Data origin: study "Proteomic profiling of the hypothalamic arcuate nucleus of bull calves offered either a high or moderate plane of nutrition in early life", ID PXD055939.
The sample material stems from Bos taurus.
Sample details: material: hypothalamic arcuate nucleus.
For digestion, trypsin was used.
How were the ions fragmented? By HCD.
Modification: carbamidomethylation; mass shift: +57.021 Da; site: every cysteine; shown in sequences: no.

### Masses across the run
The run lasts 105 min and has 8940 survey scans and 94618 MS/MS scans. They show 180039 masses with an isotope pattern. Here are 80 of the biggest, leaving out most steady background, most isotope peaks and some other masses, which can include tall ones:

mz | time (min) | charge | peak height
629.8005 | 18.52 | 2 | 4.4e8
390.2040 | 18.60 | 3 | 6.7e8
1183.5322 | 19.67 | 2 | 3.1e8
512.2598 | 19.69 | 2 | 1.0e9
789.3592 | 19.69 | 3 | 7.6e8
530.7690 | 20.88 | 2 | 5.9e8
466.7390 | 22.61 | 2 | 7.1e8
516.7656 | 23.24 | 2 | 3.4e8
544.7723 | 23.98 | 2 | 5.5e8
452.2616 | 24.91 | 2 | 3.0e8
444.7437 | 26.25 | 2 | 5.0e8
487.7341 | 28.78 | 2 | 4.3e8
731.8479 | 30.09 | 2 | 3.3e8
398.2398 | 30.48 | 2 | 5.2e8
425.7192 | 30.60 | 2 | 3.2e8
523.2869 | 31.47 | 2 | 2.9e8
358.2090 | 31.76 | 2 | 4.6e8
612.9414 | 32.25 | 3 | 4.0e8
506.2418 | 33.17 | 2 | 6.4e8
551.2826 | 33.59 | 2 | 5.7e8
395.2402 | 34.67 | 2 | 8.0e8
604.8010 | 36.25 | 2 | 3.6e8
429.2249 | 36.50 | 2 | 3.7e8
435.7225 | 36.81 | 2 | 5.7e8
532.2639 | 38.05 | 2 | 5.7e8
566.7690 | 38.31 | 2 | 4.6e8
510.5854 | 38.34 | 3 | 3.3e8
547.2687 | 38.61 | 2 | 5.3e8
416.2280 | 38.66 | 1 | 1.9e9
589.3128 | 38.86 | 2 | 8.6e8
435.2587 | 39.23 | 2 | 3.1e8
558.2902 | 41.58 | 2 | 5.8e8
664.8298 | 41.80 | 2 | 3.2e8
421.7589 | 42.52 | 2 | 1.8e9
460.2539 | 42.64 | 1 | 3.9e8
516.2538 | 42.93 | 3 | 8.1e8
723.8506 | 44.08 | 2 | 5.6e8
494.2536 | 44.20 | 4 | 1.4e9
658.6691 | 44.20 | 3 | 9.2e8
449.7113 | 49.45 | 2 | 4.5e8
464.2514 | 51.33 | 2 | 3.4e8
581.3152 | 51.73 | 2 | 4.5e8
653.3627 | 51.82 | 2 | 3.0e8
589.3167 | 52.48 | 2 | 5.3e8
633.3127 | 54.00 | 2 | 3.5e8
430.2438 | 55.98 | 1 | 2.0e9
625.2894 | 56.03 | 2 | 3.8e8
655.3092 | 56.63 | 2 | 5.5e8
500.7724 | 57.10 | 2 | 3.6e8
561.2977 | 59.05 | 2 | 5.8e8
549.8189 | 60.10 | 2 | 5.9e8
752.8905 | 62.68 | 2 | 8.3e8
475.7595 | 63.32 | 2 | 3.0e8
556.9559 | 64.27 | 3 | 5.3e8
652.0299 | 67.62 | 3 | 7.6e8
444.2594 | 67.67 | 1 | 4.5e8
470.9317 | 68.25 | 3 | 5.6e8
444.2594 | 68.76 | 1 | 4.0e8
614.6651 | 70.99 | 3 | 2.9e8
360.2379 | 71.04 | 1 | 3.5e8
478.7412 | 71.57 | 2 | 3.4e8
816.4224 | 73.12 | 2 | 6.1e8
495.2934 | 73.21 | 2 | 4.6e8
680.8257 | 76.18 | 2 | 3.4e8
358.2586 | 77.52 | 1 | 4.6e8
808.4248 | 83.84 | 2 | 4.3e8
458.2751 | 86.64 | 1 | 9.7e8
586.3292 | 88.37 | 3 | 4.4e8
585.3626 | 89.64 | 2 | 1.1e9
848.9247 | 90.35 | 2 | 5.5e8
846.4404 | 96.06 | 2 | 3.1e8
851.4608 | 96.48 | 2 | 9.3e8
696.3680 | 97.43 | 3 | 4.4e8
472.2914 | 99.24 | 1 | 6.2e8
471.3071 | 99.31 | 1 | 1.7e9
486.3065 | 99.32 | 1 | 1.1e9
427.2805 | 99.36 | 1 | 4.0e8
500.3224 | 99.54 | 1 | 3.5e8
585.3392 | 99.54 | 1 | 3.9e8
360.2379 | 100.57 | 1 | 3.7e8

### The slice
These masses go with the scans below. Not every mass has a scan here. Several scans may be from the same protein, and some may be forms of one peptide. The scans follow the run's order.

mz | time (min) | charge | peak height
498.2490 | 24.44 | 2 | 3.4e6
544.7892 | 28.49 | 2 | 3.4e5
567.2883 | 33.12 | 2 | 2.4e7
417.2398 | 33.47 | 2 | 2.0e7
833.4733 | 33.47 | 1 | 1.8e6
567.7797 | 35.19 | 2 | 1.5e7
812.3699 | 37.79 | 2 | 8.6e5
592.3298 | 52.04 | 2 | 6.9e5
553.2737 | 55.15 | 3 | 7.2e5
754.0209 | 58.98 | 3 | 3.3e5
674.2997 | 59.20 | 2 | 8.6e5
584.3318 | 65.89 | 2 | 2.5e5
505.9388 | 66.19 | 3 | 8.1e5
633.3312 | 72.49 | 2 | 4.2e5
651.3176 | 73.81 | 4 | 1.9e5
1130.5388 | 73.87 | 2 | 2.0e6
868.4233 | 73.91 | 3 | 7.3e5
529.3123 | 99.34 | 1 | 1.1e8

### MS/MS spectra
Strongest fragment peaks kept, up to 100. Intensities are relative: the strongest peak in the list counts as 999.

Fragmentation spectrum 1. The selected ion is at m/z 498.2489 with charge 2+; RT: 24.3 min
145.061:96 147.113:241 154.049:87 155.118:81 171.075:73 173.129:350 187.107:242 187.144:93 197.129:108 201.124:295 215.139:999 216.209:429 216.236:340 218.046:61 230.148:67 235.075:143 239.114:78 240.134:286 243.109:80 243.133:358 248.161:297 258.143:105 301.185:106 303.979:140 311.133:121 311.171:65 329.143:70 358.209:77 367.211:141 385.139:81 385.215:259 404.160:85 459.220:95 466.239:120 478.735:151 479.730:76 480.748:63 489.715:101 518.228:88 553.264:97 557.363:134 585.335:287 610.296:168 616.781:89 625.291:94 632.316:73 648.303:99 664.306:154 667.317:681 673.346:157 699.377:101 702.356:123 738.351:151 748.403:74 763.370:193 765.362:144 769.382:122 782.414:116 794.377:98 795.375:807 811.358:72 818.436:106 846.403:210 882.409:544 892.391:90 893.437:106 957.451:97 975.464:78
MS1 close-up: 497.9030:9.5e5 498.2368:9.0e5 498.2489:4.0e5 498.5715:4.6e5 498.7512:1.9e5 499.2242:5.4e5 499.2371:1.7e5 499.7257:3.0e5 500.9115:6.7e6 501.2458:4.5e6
Fragment assignments:
466.24 → y4
610.30 → y6 +GS
667.32 → y7 +G
738.35 → y8 +A
795.38 → y9 +G
882.41 → y10 +S
201.12 → b2 +LS
258.14 → b3 +G
240.13 → b3-H2O
311.17 → b4-H2O
173.13 → a2
230.15 → a3
243.11 → int(GAGG)
First choice: LSGAGGSGSFR
Posterior probability: 0.99
Not ruled out: nothing close

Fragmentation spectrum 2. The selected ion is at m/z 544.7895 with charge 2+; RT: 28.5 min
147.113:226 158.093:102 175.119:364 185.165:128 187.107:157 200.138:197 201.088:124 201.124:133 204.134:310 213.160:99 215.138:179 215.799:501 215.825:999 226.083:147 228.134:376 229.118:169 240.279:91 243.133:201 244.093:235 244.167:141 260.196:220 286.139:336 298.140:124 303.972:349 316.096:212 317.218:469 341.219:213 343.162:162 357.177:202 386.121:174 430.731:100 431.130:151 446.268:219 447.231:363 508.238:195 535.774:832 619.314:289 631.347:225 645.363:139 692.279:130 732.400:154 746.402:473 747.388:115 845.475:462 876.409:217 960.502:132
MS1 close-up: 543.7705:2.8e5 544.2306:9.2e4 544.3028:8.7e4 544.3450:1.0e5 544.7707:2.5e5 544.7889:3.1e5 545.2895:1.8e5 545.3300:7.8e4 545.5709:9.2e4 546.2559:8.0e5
Fragment assignments:
175.12 → y1 +R
447.23 → y5
645.36 → y7 +VV
746.40 → y8 +T
845.48 → y9 +V
960.50 → y10 +D
244.09 → b2 +QD
343.16 → b3 +V
158.09 → y1-NH3
226.08 → b2-H2O
535.77 → precursor-H2O²⁺
First choice: QDVTVVGSAGR
Posterior probability: 0.90
Not ruled out: nothing close

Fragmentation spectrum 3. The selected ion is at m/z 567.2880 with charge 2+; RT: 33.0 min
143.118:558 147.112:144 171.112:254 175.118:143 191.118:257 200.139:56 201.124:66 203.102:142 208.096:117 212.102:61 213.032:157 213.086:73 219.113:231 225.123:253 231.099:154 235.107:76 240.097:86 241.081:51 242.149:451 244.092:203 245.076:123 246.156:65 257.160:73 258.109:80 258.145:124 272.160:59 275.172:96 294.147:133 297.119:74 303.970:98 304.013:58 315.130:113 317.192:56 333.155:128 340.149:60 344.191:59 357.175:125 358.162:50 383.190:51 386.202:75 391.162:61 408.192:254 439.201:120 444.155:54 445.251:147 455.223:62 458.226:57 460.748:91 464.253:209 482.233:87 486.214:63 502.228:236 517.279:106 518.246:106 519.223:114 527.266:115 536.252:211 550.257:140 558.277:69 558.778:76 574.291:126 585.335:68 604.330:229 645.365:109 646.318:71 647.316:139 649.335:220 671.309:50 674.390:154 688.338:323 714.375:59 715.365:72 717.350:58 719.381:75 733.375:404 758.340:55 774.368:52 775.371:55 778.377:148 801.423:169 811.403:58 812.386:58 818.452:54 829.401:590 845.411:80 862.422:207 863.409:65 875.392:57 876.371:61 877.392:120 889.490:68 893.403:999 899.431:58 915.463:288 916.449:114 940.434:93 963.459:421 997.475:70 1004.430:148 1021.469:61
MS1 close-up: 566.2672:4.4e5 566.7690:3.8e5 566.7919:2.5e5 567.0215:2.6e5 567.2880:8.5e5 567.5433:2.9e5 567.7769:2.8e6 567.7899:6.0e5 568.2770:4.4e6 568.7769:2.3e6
Fragment assignments:
175.12 → y1 +R
246.16 → y2 +A
317.19 → y3 +A
445.25 → y4 +Q
574.29 → y5 +E
688.34 → y6 +N
801.42 → y7 +L
915.46 → y8 +N
219.11 → b2 +FA
333.16 → b3 +N
671.31 → b6-H2O
191.12 → a2
558.28 → precursor-H2O²⁺
558.78 → precursor-NH3²⁺
First choice: FANLNEQAAR
Posterior probability: 0.99
Not ruled out: nothing close

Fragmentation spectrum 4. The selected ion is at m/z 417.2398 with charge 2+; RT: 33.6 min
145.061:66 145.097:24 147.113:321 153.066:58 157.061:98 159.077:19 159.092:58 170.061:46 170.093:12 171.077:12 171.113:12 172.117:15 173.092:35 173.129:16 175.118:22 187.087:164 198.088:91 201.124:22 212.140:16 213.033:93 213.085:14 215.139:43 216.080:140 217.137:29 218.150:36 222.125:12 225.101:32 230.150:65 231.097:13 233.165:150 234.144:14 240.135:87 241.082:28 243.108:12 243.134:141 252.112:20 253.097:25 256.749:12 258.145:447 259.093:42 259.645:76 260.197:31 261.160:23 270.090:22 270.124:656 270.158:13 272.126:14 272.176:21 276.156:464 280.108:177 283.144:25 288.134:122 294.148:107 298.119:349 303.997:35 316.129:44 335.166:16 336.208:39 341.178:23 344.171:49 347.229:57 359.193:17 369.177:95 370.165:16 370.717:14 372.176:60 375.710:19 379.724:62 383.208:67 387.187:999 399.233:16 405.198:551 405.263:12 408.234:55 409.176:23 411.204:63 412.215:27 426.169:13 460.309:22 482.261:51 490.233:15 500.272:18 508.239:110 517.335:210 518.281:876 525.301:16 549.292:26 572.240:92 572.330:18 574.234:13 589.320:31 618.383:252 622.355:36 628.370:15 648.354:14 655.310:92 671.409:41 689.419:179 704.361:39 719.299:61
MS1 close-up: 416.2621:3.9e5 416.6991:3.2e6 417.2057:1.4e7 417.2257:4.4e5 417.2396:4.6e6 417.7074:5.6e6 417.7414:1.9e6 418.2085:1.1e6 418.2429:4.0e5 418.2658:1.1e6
Fragment assignments:
147.11 → y1 +K
260.20 → y2 +L
347.23 → y3 +S
460.31 → y4 +L
517.34 → y5 +G
618.38 → y6 +T
689.42 → y7 +A
145.06 → b2 +GS
671.41 → y7-H2O
336.21 → y7-H2O²⁺
379.72 → y8-H2O²⁺
198.09 → b3-H2O
408.23 → precursor-H2O²⁺
First choice: GSATGLSLK
Posterior probability: 0.99
Not ruled out: nothing close

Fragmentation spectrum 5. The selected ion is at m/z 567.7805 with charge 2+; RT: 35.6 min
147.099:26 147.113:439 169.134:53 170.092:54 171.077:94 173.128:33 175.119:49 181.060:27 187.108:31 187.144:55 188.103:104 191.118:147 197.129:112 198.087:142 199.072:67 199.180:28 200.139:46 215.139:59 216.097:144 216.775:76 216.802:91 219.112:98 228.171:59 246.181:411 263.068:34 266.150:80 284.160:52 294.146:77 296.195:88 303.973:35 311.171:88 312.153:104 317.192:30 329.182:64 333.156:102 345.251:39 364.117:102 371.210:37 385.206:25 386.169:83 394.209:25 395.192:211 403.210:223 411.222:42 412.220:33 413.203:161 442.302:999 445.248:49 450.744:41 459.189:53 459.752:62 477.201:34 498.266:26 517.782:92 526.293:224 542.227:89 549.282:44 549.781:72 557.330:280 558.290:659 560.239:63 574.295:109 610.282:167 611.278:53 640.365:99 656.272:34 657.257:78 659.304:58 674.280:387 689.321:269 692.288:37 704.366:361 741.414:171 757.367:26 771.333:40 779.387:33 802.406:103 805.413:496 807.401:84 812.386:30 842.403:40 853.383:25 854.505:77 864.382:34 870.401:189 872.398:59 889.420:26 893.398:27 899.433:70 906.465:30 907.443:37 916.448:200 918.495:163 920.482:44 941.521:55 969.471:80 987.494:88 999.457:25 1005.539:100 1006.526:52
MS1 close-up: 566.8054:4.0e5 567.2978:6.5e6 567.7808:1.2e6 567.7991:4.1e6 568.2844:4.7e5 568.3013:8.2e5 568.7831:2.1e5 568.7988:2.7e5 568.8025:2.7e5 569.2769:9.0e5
Relative to scan 3, the neutral mass is about 0.98 Da heavier. The peaks in common include that scan's b2, b3, y1, y3, y4 and y5. Moved by the same mass: that scan's y6 to 689.32, y7 to 802.41, y8 to 916.45.
Fragment assignments:
175.12 → y1 +R
317.19 → y3 +AA
445.25 → y4 +Q
574.30 → y5 +E
689.32 → y6 +N[+0.9840]
802.41 → y7 +L
916.45 → y8 +N
987.49 → y9 +A
219.11 → b2 +FA
333.16 → b3 +N
969.47 → y9-H2O
191.12 → a2
First choice: FANLN[+0.9840]EQAAR
Posterior probability: 0.90
Not ruled out: nothing close

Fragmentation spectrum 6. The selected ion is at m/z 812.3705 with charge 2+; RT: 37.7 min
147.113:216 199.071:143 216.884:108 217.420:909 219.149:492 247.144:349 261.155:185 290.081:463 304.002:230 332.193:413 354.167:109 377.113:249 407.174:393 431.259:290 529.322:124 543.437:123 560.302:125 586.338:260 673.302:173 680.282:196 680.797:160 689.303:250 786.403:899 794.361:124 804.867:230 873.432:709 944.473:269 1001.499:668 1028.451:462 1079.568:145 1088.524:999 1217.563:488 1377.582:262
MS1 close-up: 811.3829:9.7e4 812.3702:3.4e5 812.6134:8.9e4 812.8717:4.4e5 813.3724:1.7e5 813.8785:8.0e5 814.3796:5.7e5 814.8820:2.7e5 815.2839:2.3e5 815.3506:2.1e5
Fragment assignments:
147.11 → y1 +K
261.16 → y2 +N
332.19 → y3 +A
431.26 → y4 +V
560.30 → y5 +E
786.40 → y7 +PE
873.43 → y8 +S
944.47 → y9 +A
1001.50 → y10 +G
1088.52 → y11 +S
1217.56 → y12 +E
1377.58 → y13 +C
689.30 → y13²⁺
247.14 → b2 +VF
407.17 → b3 +C
680.28 → b6 +ESG
680.80 → y13-NH3²⁺
219.15 → a2
290.08 → int(CE)
377.11 → int(CES)
First choice: VFCESGASPEEVANK
Posterior probability: 0.99
Not ruled out: nothing close

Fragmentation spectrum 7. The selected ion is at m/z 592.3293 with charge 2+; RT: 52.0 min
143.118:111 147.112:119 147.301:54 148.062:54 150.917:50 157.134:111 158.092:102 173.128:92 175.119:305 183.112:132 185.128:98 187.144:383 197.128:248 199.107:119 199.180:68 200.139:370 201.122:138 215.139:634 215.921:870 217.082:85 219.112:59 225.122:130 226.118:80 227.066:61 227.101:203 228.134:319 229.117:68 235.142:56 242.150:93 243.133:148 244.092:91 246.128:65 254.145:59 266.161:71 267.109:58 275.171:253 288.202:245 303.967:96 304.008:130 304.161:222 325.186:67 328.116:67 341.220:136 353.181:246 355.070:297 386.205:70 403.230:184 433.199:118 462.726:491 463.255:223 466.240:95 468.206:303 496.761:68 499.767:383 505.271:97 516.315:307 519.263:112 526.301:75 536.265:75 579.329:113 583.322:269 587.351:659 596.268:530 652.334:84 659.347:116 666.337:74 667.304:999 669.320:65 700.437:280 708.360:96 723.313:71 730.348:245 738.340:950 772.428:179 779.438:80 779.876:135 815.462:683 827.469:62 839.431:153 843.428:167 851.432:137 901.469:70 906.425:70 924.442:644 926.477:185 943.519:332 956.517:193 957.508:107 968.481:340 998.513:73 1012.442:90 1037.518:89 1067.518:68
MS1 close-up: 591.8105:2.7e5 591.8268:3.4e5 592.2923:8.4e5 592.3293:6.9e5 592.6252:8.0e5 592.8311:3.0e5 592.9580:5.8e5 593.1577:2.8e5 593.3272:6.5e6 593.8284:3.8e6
Fragment assignments:
147.11 → y1 +K
275.17 → y3 +AG
526.30 → y6 +PPG
583.32 → y7 +G
730.35 → y8 +M[+15.9949]
843.43 → y9 +L
956.52 → y10 +I
228.13 → b2 +NI
341.22 → b3 +I
779.44 → y9-CH4SO
200.14 → a2
First choice: NIILM[+15.9949]GPPGAGK
Posterior probability: 0.90
Not ruled out: nothing close
Probably mixed in: KHEAIETDIAAYEER (3+, m/z 592.29): y1 175.12, b2 266.16, y2 304.16, b4 466.24, y4 596.27, y5 667.30, y6 738.34, b8 924.44, b9 1037.52

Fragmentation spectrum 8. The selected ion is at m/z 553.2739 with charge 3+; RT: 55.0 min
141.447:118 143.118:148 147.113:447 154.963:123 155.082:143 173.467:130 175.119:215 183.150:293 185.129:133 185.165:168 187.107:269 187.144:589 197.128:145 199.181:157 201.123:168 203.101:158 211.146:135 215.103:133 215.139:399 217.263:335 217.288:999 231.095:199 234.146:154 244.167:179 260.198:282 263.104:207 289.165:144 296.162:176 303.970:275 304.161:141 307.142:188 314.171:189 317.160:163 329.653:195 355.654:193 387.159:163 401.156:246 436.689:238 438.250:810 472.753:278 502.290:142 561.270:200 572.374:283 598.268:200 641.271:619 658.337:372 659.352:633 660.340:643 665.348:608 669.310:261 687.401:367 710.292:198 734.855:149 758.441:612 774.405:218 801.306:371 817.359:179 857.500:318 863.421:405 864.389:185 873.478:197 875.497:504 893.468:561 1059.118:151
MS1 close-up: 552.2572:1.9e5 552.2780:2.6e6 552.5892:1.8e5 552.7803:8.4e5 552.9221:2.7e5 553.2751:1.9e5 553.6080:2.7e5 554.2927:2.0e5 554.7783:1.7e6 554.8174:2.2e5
Fragment assignments:
147.11 → y1 +K
260.20 → y2 +L
572.37 → y5 +VNV
687.40 → y6 +D
758.44 → y7 +A
857.50 → y8 +V
641.27 → b5
801.31 → b6 +C
401.16 → b6²⁺
First choice: M[+15.9949]EHQVCVADVNVLK
Posterior probability: 0.99
Not ruled out: nothing close

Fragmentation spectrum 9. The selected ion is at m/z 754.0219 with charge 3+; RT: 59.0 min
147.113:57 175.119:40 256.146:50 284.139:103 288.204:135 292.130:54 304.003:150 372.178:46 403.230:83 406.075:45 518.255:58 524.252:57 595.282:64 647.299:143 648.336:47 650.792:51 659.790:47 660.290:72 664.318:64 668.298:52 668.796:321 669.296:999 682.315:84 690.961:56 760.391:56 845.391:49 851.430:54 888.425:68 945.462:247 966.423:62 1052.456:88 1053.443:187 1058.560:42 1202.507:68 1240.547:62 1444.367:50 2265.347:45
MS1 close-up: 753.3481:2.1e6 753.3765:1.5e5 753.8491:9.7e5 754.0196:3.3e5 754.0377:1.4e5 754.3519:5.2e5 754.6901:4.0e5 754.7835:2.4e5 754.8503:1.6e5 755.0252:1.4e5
Fragment assignments:
175.12 → y1 +R
288.20 → y2 +L
403.23 → y3 +D
518.26 → y4 +N[+0.9840]
647.30 → y5 +E
760.39 → y6 +L
945.46 → y8 +GQ
1058.56 → y9 +I
524.25 → b5
595.28 → b6 +A
682.32 → b7 +S
845.39 → b8 +Y
1202.51 → b11 +QDN
372.18 → y6-NH3²⁺
First choice: HSAEVASYQDNIGQLEN[+0.9840]DLR
Posterior probability: 0.99
Not ruled out: nothing close

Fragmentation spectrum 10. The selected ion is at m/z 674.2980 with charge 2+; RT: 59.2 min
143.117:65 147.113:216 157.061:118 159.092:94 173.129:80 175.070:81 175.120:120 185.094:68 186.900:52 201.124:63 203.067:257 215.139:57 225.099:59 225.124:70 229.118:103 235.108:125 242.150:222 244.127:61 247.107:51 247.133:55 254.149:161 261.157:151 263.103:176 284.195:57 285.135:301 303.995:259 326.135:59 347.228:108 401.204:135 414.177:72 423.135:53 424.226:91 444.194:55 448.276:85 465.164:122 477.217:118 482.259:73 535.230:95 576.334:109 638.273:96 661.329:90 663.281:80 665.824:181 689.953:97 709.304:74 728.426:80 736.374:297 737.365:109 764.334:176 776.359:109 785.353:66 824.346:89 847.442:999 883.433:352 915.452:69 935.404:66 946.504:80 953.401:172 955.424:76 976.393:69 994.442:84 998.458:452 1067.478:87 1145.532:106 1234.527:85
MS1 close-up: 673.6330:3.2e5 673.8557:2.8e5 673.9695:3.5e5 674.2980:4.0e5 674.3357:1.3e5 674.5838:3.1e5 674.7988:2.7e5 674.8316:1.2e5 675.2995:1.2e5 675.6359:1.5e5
Fragment assignments:
147.11 → y1 +K
347.23 → y3 +SI
448.28 → y4 +T
576.33 → y5 +Q
736.37 → y6 +C
883.43 → y7 +F
998.46 → y8 +D
1145.53 → y9 +F
203.07 → b2 +SD
465.16 → b4 +FD
175.07 → a2
423.14 → int(DFC)
First choice: SDFDFCQTSIK
Posterior probability: 0.99
Not ruled out: nothing close

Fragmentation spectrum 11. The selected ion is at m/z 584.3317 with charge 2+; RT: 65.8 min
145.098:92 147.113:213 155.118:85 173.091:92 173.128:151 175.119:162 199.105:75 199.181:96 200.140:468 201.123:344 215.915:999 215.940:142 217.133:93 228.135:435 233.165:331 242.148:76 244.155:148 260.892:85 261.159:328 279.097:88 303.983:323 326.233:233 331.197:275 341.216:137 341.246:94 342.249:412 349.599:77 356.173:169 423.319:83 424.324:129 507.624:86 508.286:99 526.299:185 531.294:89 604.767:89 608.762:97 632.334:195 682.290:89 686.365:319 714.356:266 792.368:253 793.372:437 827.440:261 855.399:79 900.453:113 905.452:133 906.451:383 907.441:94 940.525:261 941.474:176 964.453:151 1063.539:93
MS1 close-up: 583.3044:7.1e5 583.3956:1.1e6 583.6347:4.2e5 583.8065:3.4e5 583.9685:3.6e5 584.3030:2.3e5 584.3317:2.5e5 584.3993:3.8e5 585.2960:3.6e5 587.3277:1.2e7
Compared with scan 7, the neutral mass is about 16.00 Da lighter. Shared peaks include that scan's b2, b3, y1 and y6. Shifted by that mass: that scan's y8 to 714.36, y9 to 827.44, y10 to 940.53.
Fragment assignments:
147.11 → y1 +K
526.30 → y6
714.36 → y8 +MG
827.44 → y9 +L
940.53 → y10 +I
228.14 → b2 +NI
341.22 → b3 +I
200.14 → a2
First choice: NIILMGPPGAGK
Posterior probability: 0.90
Not ruled out: nothing close
Probably mixed in: KLDESIYDVAFHPSK (3+, m/z 583.63): y3 331.20, b6 686.37, y8 900.45, b8 964.45

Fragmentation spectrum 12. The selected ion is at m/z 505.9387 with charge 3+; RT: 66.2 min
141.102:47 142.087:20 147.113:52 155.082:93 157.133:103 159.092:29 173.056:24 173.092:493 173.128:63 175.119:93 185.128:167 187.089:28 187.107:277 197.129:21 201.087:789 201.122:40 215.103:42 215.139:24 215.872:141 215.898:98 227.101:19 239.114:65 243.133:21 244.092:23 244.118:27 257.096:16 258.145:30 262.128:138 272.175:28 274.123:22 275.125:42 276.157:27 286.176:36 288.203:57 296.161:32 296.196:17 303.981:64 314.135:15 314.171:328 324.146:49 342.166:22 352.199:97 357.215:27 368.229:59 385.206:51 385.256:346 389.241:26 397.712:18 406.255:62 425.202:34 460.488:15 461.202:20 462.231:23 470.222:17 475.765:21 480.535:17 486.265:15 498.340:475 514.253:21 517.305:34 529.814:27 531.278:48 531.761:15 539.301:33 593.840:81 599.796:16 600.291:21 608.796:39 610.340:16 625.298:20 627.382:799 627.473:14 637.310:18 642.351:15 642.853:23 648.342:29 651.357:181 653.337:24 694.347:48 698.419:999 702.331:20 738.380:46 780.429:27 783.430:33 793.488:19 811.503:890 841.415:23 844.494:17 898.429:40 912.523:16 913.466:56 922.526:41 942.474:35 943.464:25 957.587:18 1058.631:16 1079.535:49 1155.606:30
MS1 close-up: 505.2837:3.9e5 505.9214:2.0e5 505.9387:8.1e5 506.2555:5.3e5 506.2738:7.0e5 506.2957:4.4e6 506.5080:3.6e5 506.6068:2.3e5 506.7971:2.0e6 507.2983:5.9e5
Fragment assignments:
147.11 → y1 +K
276.16 → y2 +E
389.24 → y3 +L
844.49 → y7
957.59 → y8 +L
1058.63 → y9 +T
529.81 → y9²⁺
593.84 → y11²⁺ +GA
651.36 → y12²⁺ +D
215.10 → b2 +DV
258.15 → y2-H2O
486.27 → y4-H2O
642.35 → y12-H2O²⁺
642.85 → y12-NH3²⁺
187.11 → a2
First choice: DVDGATLARLDLEK
Posterior probability: 0.90
Not ruled out: nothing close
Probably mixed in: AELAELPLR (2+, m/z 506.30): y1 175.12, b2 201.09, y2 288.20, b3 314.17, y3 385.26, y4 498.34, b5 514.25, y5 627.38, y6 698.42, y7 811.50

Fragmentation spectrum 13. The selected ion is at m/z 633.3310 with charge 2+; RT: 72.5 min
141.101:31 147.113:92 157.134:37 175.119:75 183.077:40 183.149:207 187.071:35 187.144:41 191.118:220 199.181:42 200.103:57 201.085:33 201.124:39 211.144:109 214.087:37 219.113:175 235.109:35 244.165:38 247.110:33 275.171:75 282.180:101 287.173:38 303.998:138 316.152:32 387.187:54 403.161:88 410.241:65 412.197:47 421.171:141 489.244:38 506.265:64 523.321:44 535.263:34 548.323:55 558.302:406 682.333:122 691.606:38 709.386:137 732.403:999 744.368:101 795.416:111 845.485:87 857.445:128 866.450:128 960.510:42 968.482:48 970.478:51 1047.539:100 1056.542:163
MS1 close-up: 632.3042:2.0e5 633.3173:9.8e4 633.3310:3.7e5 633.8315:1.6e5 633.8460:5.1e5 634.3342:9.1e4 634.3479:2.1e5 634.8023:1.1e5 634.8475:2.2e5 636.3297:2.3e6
Fragment assignments:
175.12 → y1 +R
548.32 → y4 +PYL
732.40 → y6 +PS
845.49 → y7 +I
960.51 → y8 +D
1047.54 → y9 +S
219.11 → b2 +AF
421.17 → b4 +SD
403.16 → b4-H2O
191.12 → a2
316.15 → int(SDI)
First choice: AFSDIPSPYLR
Posterior probability: 0.99
Not ruled out: nothing close
Probably mixed in: PLAQLADPWQK (2+, m/z 633.84): y1 147.11, b2 211.14, y2 275.17, b3 282.18, b4 410.24, b5 523.32, y4 558.30, b7 709.39, y6 744.37, y7 857.45, y9 1056.54

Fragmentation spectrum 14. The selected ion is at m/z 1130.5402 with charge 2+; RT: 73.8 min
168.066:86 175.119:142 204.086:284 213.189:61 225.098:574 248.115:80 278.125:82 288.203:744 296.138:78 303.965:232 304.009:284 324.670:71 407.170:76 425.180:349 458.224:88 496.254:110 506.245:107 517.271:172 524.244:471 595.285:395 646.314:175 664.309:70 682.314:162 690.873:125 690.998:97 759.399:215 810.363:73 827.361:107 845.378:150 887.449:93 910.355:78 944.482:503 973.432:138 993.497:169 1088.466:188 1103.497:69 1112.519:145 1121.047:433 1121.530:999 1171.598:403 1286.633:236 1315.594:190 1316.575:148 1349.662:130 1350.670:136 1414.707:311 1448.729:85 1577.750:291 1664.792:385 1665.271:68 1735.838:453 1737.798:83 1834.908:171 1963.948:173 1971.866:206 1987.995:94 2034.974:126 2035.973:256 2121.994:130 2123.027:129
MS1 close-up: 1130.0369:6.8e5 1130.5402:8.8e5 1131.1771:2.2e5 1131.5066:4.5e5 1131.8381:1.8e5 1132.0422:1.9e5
Fragment assignments:
175.12 → y1 +R
288.20 → y2 +L
517.27 → y4 +ND
646.31 → y5 +E
759.40 → y6 +L
887.45 → y7 +Q
944.48 → y8 +G
1171.60 → y10 +NI
1286.63 → y11 +D
1414.71 → y12 +Q
1577.75 → y13 +Y
1664.79 → y14 +S
1735.84 → y15 +A
1834.91 → y16 +V
1963.95 → y17 +E
2034.97 → y18 +A
2121.99 → y19 +S
225.10 → b2 +HS
296.14 → b3 +A
425.18 → b4 +E
524.24 → b5 +V
595.29 → b6 +A
682.31 → b7 +S
845.38 → b8 +Y
973.43 → b9 +Q
1088.47 → b10 +D
1315.59 → b12 +NI
1971.87 → b18
278.13 → b3-H2O
407.17 → b4-H2O
506.25 → b5-H2O
664.31 → b7-H2O
827.36 → b8-H2O
496.25 → a5
1121.05 → precursor-H2O²⁺
1121.53 → precursor-NH3²⁺
2035.97 → y18 iso1
First choice: HSAEVASYQDNIGQLENDLR picked at isotope +1
Posterior probability: 0.99
Not ruled out: nothing close

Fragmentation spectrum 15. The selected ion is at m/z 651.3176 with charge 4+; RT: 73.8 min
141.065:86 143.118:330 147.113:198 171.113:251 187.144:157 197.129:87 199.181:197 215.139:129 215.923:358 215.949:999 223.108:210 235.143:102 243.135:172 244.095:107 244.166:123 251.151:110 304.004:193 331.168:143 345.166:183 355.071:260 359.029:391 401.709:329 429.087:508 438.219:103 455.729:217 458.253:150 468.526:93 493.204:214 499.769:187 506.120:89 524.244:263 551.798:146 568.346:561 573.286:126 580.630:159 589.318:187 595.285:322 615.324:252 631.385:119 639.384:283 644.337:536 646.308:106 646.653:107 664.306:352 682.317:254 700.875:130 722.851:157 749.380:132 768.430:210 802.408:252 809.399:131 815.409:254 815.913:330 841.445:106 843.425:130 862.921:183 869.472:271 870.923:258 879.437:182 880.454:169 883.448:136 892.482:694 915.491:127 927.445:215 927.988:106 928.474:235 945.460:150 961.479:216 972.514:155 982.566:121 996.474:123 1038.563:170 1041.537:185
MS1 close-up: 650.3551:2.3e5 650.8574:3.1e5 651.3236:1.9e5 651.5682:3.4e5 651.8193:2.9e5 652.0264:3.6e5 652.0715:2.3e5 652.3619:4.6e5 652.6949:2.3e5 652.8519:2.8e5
Against scan 9, the neutral mass is about 342.20 Da heavier. Shared peaks include scan 9's b5, b6 and b7.
Fragment assignments:
147.11 → y1 +K
631.39 → y5
551.80 → y9²⁺
644.34 → y11²⁺ +GQ
700.88 → y12²⁺ +I
815.41 → y14²⁺ +DN
879.44 → y15²⁺ +Q
524.24 → b5
595.29 → b6 +A
682.32 → b7 +S
843.43 → y7-NH3
749.38 → y13-NH3²⁺
870.92 → y15-NH3²⁺
664.31 → b7-H2O
815.91 → y14²⁺ iso1
First choice: HSAEVASYQDNIGQLENDLRNTK
Posterior probability: 0.90
Not ruled out: nothing close

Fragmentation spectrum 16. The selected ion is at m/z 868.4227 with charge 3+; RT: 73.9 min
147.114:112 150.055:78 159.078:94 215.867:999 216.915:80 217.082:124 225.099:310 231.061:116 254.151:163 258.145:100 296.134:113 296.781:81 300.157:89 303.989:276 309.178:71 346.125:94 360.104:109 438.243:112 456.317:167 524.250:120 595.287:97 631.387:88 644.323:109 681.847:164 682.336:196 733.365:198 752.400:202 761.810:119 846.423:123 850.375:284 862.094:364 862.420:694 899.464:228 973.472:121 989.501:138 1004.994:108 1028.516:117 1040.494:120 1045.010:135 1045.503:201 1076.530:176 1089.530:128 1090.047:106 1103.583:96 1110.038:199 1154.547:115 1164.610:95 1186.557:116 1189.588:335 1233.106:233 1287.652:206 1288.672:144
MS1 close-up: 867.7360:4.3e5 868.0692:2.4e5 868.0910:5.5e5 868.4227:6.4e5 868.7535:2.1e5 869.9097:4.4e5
Fragment assignments:
147.11 → y1 +K
631.39 → y5
989.50 → y8 +END
1287.65 → y11 +GQL
644.32 → y11²⁺
1089.53 → y19²⁺
1189.59 → y21²⁺ +AE
1233.11 → y22²⁺ +S
225.10 → b2 +HS
296.13 → b3 +A
524.25 → b5 +EV
595.29 → b6 +A
862.09 → precursor-H2O³⁺
862.42 → precursor-NH3³⁺
258.15 → int(VAS)
300.16 → int(AEV)
First choice: HSAEVASYQDNIGQLENDLRNTK picked at isotope +1
Posterior probability: 0.90
Not ruled out: nothing close

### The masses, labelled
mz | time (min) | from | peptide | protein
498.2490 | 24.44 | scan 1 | LSGAGGSGSFR | INA
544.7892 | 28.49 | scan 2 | QDVTVVGSAGR | GFOD1
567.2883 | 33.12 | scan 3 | FANLNEQAAR | INA
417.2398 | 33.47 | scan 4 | GSATGLSLK | INA
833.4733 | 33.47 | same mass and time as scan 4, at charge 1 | GSATGLSLK | INA
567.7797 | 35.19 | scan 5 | FANLN[+0.9840]EQAAR | INA
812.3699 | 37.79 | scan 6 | VFCESGASPEEVANK | THNSL1
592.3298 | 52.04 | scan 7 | NIILM[+15.9949]GPPGAGK | THNSL1
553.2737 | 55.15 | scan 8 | M[+15.9949]EHQVCVADVNVLK | THNSL1
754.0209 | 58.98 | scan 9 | HSAEVASYQDNIGQLEN[+0.9840]DLR | INA
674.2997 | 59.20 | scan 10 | SDFDFCQTSIK | THNSL1
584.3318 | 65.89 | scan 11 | NIILMGPPGAGK | THNSL1
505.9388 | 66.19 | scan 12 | DVDGATLARLDLEK | INA
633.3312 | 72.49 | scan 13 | AFSDIPSPYLR | GFOD1
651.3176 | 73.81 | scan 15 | HSAEVASYQDNIGQLENDLRNTK | INA
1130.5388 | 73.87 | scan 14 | HSAEVASYQDNIGQLENDLR picked at isotope +1 | INA
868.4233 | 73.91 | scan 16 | HSAEVASYQDNIGQLENDLRNTK picked at isotope +1 | INA
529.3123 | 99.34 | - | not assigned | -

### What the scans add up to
- Scans 1, 3, 4, 5, 9, 12, 14, 15 and 16: 6 peptides of Alpha-internexin (INA, Q08DH7). These scans cover residues 29-39, 202-215, 291-300, 347-369 and 439-447 of its 499 residues.
- Scans 2 and 13: 2 peptides of Gfo/Idh/MocA-like oxidoreductase domain containing 1 (GFOD1, A0ABI0NZ31). These scans cover residues 247-257 and 294-304 of its 390 residues.
- Scans 6, 7, 8, 10 and 11: 4 peptides of Threonine synthase like 1 (THNSL1, A0AAA9T2U9). These scans cover residues 57-68, 201-215, 435-445 and 718-731 of its 748 residues.